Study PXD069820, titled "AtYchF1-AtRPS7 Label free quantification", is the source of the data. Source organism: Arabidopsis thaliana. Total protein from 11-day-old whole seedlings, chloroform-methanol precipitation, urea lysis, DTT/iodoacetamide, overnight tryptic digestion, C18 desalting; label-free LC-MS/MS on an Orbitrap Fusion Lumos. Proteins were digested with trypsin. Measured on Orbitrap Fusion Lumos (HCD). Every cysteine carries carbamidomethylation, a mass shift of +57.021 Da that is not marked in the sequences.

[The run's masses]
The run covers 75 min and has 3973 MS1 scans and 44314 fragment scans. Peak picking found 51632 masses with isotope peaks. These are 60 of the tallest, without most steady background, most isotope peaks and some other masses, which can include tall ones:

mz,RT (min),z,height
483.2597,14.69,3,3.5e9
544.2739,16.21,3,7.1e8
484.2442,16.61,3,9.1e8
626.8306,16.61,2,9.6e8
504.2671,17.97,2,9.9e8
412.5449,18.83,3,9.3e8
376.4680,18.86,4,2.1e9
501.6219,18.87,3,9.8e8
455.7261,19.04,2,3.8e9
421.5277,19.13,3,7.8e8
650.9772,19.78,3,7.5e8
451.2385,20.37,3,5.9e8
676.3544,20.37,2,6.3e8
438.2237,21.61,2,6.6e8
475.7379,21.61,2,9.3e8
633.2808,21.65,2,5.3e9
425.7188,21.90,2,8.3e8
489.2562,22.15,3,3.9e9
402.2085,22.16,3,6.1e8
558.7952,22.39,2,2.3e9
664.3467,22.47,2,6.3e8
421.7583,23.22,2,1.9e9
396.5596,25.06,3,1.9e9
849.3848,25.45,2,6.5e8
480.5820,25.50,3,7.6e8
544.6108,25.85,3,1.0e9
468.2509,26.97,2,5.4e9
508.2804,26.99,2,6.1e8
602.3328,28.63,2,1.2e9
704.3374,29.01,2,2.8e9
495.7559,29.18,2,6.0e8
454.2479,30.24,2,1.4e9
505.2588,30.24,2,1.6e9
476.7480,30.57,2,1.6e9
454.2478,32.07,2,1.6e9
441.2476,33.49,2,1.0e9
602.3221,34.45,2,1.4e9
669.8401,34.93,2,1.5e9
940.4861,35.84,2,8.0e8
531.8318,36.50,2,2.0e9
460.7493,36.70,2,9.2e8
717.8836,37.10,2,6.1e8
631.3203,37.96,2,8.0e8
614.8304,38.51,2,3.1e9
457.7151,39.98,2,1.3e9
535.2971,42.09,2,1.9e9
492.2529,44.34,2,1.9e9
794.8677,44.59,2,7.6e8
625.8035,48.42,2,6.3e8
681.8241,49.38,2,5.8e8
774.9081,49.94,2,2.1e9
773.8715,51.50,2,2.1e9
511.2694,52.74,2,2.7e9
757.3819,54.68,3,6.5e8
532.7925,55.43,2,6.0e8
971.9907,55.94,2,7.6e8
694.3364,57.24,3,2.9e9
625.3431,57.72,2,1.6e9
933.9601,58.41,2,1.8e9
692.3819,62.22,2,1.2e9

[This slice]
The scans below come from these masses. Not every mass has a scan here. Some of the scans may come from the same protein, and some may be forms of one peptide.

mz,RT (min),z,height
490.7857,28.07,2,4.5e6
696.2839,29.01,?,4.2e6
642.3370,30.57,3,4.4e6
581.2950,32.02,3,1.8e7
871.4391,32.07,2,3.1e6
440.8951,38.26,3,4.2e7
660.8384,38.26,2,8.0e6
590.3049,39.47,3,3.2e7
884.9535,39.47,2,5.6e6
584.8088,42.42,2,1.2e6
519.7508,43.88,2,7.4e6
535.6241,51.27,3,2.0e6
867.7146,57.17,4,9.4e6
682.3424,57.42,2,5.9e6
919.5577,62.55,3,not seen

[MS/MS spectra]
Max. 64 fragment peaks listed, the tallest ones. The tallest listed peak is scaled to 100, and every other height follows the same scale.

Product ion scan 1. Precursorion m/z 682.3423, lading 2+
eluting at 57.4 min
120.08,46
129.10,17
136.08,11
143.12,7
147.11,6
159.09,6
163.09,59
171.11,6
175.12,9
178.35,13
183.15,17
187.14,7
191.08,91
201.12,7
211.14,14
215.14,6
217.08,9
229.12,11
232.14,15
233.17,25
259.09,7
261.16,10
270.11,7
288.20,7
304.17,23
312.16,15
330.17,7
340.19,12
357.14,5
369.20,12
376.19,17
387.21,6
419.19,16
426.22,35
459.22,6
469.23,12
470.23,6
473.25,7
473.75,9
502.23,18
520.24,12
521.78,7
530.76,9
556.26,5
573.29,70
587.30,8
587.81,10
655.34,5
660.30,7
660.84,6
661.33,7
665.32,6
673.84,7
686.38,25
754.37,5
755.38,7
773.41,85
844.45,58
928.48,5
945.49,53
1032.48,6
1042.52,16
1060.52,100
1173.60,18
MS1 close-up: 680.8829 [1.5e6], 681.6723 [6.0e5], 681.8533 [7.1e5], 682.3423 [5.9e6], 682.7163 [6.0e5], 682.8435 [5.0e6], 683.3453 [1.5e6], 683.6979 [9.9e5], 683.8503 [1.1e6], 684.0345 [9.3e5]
Leading candidate: (+43.01)-FIDTASIFGHGR
Confidence: fairly high, 90%
Fragment ions: 1060.52 = y10 | 191.08 = b1 | 773.41 = y7 | 573.29 = y5 | 163.09 = a1 | 844.45 = y8 | 945.49 = y9 | 120.08 = immonium F | 426.22 = y4 | 233.17 = internal-IF-CO | 686.38 = y6 | 304.17 = b2 | 1173.60 = y11 | 502.23 = b4-H2O | 419.19 = b3 | 1042.52 = y10-H2O | 232.14 = y2 | 312.16 = internal-IDT-H2O | 520.24 = b4 | 369.20 = y3 | 229.12 = internal-ID | 261.16 = internal-IF | 587.81 = y11 2+ 13C | 175.12 = y1 | 217.08 = internal-DT | 530.76 = y10 2+ | 473.75 = y9 2+ 13C | 587.30 = y11 2+ | 201.12 = internal-SI | 473.25 = y9 2+ | 330.17 = internal-IDT | 660.30 = b6-H2O | 387.21 = y7 2+

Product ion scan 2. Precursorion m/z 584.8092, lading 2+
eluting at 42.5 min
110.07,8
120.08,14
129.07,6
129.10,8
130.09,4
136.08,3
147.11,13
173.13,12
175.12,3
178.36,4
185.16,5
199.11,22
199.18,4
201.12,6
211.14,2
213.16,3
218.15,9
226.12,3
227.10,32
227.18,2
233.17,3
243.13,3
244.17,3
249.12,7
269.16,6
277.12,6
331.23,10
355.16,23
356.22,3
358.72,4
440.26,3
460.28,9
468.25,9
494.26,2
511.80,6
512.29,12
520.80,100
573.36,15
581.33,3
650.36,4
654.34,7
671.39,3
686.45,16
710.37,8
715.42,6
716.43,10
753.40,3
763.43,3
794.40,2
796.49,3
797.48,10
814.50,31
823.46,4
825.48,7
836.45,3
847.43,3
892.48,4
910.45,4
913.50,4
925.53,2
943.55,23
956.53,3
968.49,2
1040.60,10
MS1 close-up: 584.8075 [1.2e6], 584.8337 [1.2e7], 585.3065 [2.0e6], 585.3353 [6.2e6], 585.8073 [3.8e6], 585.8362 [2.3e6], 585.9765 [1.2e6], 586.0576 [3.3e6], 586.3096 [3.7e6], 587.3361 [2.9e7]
Leading candidate: SLNTVWAQHL
Confidence: medium, 75%
Fragment ions: 173.13 = a2 | 468.25 = y4 | 110.07 = immonium H | 654.34 = y5 | 269.16 = y2 | 201.12 = b2 | 753.40 = y6 | 836.45 = y7-H2O | 968.49 = y8

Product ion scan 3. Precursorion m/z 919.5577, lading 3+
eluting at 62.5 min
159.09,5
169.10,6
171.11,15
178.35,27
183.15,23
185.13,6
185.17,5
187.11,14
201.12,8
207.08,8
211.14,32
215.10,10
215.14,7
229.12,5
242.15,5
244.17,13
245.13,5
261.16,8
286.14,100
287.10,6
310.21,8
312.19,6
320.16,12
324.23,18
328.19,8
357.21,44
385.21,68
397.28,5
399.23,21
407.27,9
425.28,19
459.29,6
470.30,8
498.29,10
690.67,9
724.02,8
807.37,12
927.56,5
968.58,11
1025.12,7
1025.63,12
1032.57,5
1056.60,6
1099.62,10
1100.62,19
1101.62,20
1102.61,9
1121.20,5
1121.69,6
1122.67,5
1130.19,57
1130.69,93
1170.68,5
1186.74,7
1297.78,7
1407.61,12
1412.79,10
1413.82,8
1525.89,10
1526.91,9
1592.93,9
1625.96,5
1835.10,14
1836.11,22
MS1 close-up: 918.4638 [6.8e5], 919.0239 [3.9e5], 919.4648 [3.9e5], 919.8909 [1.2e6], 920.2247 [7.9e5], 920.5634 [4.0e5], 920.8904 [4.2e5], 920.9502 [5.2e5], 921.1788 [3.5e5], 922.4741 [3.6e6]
Leading candidate: AVDVIPLLTPIVLDKIEQVIQSKPK
Confidence: high, 99%
Fragment ions: 286.14 = b3 | 1130.69 = y20 2+ 13C | 385.21 = b4 | 1130.19 = y20 2+ | 357.21 = a4 | 1836.11 = y16 13C | 425.28 = internal-PLLT | 324.23 = internal-IPL | 171.11 = b2 | 1835.10 = y16 | 244.17 = y2 | 1025.63 = y18 2+ 13C | 968.58 = y17 2+ | 498.29 = b5 | 1525.89 = y13 | 1412.79 = y12 | 470.30 = a5 | 310.21 = internal-VIP | 328.19 = internal-DVI | 1297.78 = y11 | 1025.12 = y18 2+ | 1186.74 = y21 2+ | 1121.69 = y20-NH3 2+ | 1056.60 = y9 | 312.19 = internal-LTP | 459.29 = y4 | 927.56 = y8 | 1121.20 = y20-H2O 2+

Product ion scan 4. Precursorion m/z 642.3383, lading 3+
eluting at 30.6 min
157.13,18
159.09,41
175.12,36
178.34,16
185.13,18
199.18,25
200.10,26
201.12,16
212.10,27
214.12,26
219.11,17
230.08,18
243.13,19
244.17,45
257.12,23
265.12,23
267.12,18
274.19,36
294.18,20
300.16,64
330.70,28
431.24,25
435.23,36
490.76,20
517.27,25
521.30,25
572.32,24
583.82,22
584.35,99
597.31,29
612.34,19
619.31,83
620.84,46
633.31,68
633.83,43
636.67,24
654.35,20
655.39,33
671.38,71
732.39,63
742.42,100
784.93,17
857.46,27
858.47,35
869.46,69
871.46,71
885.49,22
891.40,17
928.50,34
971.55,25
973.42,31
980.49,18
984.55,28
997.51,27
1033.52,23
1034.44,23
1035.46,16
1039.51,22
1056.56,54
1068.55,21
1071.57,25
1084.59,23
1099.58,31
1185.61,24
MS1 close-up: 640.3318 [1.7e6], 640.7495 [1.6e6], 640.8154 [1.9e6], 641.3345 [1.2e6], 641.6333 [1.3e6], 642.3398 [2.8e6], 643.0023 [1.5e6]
Leading candidate: RSLNTVWAQHLSEEVR
Confidence: high, 99%
Fragment ions: 619.31 = y5 | 671.38 = b6 | 732.39 = y6 | 1056.56 = b9 | 159.09 = immonium W | 435.23 = y7 2+ | 175.12 = y1 | 274.19 = y2 | 928.50 = b8 | 597.31 = b10 2+ | 997.51 = y8 | 857.46 = b7 | 572.32 = b5 | 636.67 = p-NH3 3+ | 1068.55 = y9 | 654.35 = b6-NH3

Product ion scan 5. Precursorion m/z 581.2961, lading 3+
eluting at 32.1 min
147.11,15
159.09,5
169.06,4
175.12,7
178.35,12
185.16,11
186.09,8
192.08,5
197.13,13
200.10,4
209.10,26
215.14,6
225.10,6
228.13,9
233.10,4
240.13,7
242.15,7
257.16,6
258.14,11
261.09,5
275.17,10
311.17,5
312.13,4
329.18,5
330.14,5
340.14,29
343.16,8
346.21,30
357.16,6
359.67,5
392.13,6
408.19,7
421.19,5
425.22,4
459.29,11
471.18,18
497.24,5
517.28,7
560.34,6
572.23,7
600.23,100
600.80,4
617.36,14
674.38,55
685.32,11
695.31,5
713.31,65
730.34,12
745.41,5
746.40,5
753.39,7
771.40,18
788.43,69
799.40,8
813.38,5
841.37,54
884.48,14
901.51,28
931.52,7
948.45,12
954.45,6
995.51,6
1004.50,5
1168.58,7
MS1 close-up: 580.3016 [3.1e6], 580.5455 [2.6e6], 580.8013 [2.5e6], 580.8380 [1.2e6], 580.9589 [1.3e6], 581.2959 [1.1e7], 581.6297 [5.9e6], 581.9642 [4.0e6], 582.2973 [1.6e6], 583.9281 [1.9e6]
Leading candidate: AHMMEIQINGGTIAQK
Confidence: high, 99%
Fragment ions: 600.23 = b5 | 788.43 = y8 | 713.31 = b6 | 674.38 = y7 | 841.37 = b7 | 346.21 = y3 | 340.14 = b3 | 901.51 = y9 | 209.10 = b2 | 771.40 = y8-NH3 | 471.18 = b4 | 147.11 = y1 | 884.48 = y9-NH3 | 617.36 = y6 | 197.13 = internal-TI-H2O | 459.29 = y4 | 258.14 = y2-NH3 | 685.32 = a6 | 275.17 = y2 | 228.13 = internal-IN | 572.23 = a5 | 242.15 = internal-IQ | 560.34 = y5 | 954.45 = b8 | 392.13 = internal-MME | 215.14 = internal-TI | 257.16 = y2-H2O | 357.16 = b6 2+ | 329.18 = y3-NH3 | 330.14 = internal-NGGT | 261.09 = internal-ME | 813.38 = a7 | 421.19 = b7 2+ | 233.10 = internal-ME-CO | 200.10 = internal-AQ

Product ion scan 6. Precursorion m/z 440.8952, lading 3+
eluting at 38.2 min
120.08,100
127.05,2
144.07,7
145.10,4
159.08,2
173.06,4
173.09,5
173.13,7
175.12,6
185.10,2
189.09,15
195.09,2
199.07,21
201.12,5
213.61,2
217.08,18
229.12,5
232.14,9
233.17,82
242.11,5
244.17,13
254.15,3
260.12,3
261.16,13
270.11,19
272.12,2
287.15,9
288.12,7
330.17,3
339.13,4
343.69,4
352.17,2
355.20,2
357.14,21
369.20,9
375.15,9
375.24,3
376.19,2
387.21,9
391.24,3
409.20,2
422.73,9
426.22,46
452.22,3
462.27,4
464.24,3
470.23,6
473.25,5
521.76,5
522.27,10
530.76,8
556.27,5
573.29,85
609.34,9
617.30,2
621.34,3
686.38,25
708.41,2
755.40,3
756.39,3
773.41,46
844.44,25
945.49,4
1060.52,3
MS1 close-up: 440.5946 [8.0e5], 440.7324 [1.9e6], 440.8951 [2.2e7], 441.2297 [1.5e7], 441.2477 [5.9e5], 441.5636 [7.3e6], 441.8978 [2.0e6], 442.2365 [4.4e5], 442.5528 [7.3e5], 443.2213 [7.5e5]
Against scan 1, this peptide measures about 43.01 Da lighter. Recurring here: that scan's y6, y7, y7 2+, y8, y9, y9 2+, y10 and y10 2+. Moved by the same mass: that scan's b2 to 261.16, b3 to 376.19.
Leading candidate: FIDTASIFGHGR
Confidence: high, 99%
Fragment ions: 120.08 = immonium F | 573.29 = y5 | 233.17 = a2 | 773.41 = y7 | 426.22 = y4 | 844.44 = y8 | 686.38 = y6 | 199.07 = internal-DT-H2O | 270.11 = internal-DTA-H2O | 217.08 = internal-DT | 189.09 = internal-DT-CO | 261.16 = b2 | 375.15 = internal-DTAS | 369.20 = y3 | 232.14 = y2 | 287.15 = y5 2+ | 422.73 = y8 2+ | 387.21 = y7 2+ | 530.76 = y10 2+ | 288.12 = internal-DTA | 173.13 = internal-SI-CO | 175.12 = y1 | 473.25 = y9 2+ | 242.11 = internal-TAS-H2O | 201.12 = internal-SI | 229.12 = internal-ID | 521.76 = y10-H2O 2+ | 556.27 = y5-NH3 | 173.09 = internal-TA | 343.69 = y6 2+ | 945.49 = y9 | 145.10 = internal-TA-CO | 260.12 = internal-TAS | 1060.52 = y10 | 756.39 = y7-NH3 | 755.40 = y7-H2O | 464.24 = y9-H2O 2+ | 213.61 = y4 2+ | 409.20 = y4-NH3 | 195.09 = internal-GH | 159.08 = internal-AS | 617.30 = b6-H2O | 185.10 = y3 2+ | 376.19 = b3 | 352.17 = y3-NH3

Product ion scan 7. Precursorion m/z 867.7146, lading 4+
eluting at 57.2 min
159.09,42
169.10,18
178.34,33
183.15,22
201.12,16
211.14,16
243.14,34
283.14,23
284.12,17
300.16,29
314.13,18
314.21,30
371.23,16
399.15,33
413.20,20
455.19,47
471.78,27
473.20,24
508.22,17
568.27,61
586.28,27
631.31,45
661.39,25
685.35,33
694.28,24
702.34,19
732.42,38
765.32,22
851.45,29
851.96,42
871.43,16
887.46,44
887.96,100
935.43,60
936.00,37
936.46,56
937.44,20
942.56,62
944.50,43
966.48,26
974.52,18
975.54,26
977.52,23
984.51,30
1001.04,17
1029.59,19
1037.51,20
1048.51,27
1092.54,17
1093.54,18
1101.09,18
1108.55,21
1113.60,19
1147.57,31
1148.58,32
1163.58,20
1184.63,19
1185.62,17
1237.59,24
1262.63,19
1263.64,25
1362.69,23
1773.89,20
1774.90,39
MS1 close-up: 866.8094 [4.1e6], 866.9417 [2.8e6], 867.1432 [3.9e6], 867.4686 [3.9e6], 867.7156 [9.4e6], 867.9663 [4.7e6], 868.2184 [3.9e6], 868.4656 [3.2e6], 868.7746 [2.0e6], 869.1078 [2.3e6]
Leading candidate: HKVETEFLPLYTNHGIGLTTWSPLASGVLTGK at M+1
Confidence: very low, 35%
Competing matches: HKVETEFLPLYTN(+0.98)HGIGLTTWSPLASGVLTGK [very low, 25%]
Fragment ions (top candidate): 942.56 = y10 | 159.09 = immonium W | 732.42 = y8 | 984.51 = b8 | 471.78 = y10 2+ | 661.39 = y7 | 1184.63 = y23-H2O 2+ | 1029.59 = y11 | 871.43 = b7 | 201.12 = y4-NH3 2+

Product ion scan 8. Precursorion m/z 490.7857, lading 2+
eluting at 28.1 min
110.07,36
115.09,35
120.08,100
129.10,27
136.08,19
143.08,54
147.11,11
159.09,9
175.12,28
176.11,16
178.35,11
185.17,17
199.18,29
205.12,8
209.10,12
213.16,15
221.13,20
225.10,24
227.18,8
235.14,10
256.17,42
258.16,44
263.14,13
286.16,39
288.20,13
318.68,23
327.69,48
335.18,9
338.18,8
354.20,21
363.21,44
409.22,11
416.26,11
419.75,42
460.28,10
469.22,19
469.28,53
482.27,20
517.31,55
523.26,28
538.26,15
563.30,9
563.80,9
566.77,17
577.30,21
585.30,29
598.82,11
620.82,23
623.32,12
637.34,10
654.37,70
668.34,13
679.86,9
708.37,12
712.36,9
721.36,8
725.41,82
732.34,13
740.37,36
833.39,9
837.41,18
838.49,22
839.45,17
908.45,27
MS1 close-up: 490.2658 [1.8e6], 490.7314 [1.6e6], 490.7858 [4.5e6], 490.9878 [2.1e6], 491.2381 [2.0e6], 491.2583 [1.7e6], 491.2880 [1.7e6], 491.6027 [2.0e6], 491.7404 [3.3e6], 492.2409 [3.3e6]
Leading candidate: (+43.01)-VLAHTQIR
Confidence: fairly high, 90%
Fragment ions: 725.41 = y6 | 654.37 = y5 | 517.31 = y4 | 143.08 = b1 | 327.69 = y5 2+ | 363.21 = y6 2+ | 419.75 = y7 2+ | 256.17 = b2 | 110.07 = immonium H | 115.09 = a1 | 175.12 = y1 | 318.68 = y5-H2O 2+ | 838.49 = y7 | 354.20 = y6-H2O 2+ | 482.27 = p-NH3 2+ | 288.20 = y2 | 209.10 = internal-AH | 416.26 = y3 | 637.34 = y5-NH3 | 338.18 = b6-H2O 2+

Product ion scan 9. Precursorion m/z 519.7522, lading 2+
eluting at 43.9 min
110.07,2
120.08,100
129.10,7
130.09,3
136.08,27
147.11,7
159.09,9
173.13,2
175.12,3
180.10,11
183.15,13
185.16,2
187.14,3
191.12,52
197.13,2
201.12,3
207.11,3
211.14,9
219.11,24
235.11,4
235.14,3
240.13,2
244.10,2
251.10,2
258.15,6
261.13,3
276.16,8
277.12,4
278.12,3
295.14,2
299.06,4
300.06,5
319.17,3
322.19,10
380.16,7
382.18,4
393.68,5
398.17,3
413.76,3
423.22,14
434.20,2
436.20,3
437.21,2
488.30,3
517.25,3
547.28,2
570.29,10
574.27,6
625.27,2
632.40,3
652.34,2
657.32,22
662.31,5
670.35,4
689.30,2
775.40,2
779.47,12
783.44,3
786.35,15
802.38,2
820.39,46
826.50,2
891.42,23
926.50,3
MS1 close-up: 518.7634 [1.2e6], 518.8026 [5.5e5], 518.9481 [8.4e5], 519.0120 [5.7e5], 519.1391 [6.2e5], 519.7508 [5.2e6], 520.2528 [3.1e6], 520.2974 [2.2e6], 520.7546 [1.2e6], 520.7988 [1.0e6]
Leading candidate: FAYSFFEK
Confidence: high, 99%
Fragment ions: 120.08 = immonium F | 191.12 = a2 | 820.39 = y6 | 136.08 = immonium Y | 219.11 = b2 | 891.42 = y7 | 657.32 = y5 | 423.22 = y3 | 570.29 = y4 | 276.16 = y2 | 147.11 = y1 | 129.10 = y1-H2O | 380.16 = internal-YSF-H2O | 258.15 = y2-H2O | 277.12 = internal-FE | 235.11 = internal-AY | 382.18 = b3 | 398.17 = internal-YSF | 207.11 = internal-AY-CO | 130.09 = y1-NH3 | 251.10 = internal-YS | 802.38 = y6-H2O | 437.21 = y7-H2O 2+ | 295.14 = internal-FF

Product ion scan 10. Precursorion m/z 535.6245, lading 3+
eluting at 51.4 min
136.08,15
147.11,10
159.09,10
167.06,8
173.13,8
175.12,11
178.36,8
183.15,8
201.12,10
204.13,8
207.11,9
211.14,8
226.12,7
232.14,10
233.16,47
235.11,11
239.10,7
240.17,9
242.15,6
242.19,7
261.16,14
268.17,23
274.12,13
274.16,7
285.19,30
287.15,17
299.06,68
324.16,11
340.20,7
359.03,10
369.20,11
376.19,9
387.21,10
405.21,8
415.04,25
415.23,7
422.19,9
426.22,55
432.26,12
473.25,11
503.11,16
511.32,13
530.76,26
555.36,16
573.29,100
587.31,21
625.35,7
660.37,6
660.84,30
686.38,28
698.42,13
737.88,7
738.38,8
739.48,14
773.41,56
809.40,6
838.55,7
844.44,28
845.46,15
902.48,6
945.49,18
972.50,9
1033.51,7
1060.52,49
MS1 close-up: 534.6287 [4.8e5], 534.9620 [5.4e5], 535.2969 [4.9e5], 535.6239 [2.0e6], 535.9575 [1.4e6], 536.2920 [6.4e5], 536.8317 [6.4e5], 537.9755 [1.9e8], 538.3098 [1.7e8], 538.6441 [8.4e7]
Leading candidate: (+43.01)-LKFIDTASIFGHGR
Confidence: low, 45%
Competing matches: LK(+43.01)FIDTASIFGHGR [low, 40%]
Fragment ions (top candidate): 573.29 = y5 | 773.41 = y7 | 426.22 = y4 | 1060.52 = y10 | 233.16 = internal-FI-CO | 285.19 = b2 | 660.84 = y12 2+ | 844.44 = y8 | 686.38 = y6 | 530.76 = y10 2+ | 268.17 = b2-NH3 | 587.31 = y11 2+ | 945.49 = y9 | 287.15 = y5 2+ | 261.16 = internal-FI | 432.26 = b3 | 369.20 = y3 | 473.25 = y9 2+ | 175.12 = y1 | 232.14 = y2 | 387.21 = y7 2+ | 201.12 = internal-SI | 376.19 = internal-FID | 173.13 = internal-SI-CO | 415.23 = b3-NH3 | 660.37 = b5

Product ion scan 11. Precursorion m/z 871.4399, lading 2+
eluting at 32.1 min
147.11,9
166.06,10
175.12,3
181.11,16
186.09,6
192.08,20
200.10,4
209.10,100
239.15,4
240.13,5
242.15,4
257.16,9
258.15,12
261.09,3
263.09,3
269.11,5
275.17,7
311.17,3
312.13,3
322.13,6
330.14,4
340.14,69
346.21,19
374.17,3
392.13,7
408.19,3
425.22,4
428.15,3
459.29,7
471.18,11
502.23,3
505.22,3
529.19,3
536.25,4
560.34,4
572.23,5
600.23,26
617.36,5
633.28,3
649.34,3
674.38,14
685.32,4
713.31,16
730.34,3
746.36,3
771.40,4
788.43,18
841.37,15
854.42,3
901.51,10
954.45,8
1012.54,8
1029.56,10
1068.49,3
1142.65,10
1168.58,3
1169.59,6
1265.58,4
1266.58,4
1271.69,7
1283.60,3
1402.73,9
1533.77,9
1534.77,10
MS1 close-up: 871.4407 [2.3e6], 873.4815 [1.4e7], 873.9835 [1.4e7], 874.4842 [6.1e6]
The same neutral mass as scan 5, at another charge and at about the same time. Recurring here: that scan's y2, y3, y4, y5, y6, y7, y8 and y9.
Leading candidate: AHMMEIQINGGTIAQK
Confidence: high, 99%
Fragment ions: 209.10 = b2 | 340.14 = b3 | 600.23 = b5 | 346.21 = y3 | 788.43 = y8 | 713.31 = b6 | 181.11 = a2 | 841.37 = b7 | 674.38 = y7 | 258.15 = y2-NH3 | 471.18 = b4 | 901.51 = y9 | 1534.77 = y14 13C | 1029.56 = y10 | 1142.65 = y11 | 147.11 = y1 | 1402.73 = y13 | 1533.77 = y14 | 257.16 = y2-H2O | 1012.54 = y10-NH3 | 954.45 = b8 | 275.17 = y2 | 392.13 = internal-MME | 459.29 = y4 | 1271.69 = y12 | 322.13 = b3-H2O | 617.36 = y6 | 269.11 = internal-HM | 572.23 = a5 | 1266.58 = b12-H2O 13C | 685.32 = a6 | 200.10 = internal-AQ | 560.34 = y5 | 771.40 = y8-NH3 | 242.15 = internal-IQ | 1265.58 = b12-H2O | 330.14 = internal-NGGT | 1283.60 = b12 | 374.17 = internal-MEI | 1068.49 = b9 | 529.19 = internal-HMME | 505.22 = internal-MMEI | 263.09 = internal-MM | 502.23 = internal-MEIQ | 261.09 = internal-ME

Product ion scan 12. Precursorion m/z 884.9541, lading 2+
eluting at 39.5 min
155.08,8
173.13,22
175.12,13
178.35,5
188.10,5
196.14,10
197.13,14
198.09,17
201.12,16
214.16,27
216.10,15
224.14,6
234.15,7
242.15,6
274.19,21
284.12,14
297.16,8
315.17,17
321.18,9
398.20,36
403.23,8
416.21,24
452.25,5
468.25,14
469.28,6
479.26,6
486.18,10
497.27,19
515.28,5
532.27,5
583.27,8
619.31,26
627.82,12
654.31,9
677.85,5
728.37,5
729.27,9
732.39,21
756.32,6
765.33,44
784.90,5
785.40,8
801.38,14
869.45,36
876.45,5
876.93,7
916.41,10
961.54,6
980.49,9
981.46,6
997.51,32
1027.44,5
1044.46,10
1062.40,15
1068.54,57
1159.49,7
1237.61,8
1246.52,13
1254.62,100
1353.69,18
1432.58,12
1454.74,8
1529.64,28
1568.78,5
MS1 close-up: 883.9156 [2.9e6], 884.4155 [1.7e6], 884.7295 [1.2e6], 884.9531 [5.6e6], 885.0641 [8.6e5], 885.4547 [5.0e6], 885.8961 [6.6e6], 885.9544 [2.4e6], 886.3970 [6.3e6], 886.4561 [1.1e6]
Against scan 4, this peptide measures about 156.10 Da lighter. Shared peaks include that scan's y1, y2, y5, y6, y8 and y9. Moved by the same mass: scan 4's b5 to 416.21 (b4 here), b6 to 515.28 (b5 here).
Leading candidate: SLNTVWAQHLSEEVR
Confidence: high, 99%
Fragment ions: 1254.62 = y10 | 1068.54 = y9 | 398.20 = b4-H2O | 869.45 = y7 | 997.51 = y8 | 619.31 = y5 | 416.21 = b4 | 173.13 = a2 | 274.19 = y2 | 732.39 = y6 | 497.27 = b5-H2O | 1353.69 = y11 | 198.09 = internal-NT-H2O | 315.17 = b3 | 201.12 = b2 | 216.10 = internal-NT | 175.12 = y1 | 627.82 = y10 2+ | 980.49 = y8-NH3 | 1237.61 = y10-NH3 | 297.16 = b3-H2O | 785.40 = y13 2+ 13C | 403.23 = y3 | 1454.74 = y12 | 515.28 = b5 | 188.10 = internal-NT-CO | 532.27 = y4 | 1568.78 = y13 | 784.90 = y13 2+ | 876.45 = p-NH3 2+

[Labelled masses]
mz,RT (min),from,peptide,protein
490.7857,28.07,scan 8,(+43.01)-VLAHTQIR,ARP1 (or a close relative)
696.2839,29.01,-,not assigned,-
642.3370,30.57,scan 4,RSLNTVWAQHLSEEVR,ARP1
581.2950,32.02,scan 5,AHMMEIQINGGTIAQK,ARP1
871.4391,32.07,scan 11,AHMMEIQINGGTIAQK,ARP1
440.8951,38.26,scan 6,FIDTASIFGHGR,ARP1
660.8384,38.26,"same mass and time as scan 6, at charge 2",FIDTASIFGHGR,ARP1
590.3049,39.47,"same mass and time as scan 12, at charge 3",SLNTVWAQHLSEEVR,ARP1
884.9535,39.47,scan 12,SLNTVWAQHLSEEVR,ARP1
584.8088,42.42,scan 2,SLNTVWAQHL (uncertain),"ARP1, if the peptide is right"
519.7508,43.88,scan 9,FAYSFFEK,ARP1
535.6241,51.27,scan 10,(+43.01)-LKFIDTASIFGHGR (site uncertain),ARP1
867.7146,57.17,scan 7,HKVETEFLPLYTNHGIGLTTWSPLASGVLTGK at M+1 (only a guess),"KAB1, if the peptide is right"
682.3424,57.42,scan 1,(+43.01)-FIDTASIFGHGR,ARP1
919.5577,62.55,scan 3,AVDVIPLLTPIVLDKIEQVIQSKPK,KAB1

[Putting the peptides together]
- Scans 1, 4, 5, 6, 8, 9, 10, 11 and 12: 7 peptides of Large ribosomal subunit protein uL3z (ARP1, P17094). These scans cover residues 100-115, 162-169, 179-194, 197-204 and 360-373 of its 389 residues. 1 of the peptides could also come from a close relative. Scan 2 may belong here too.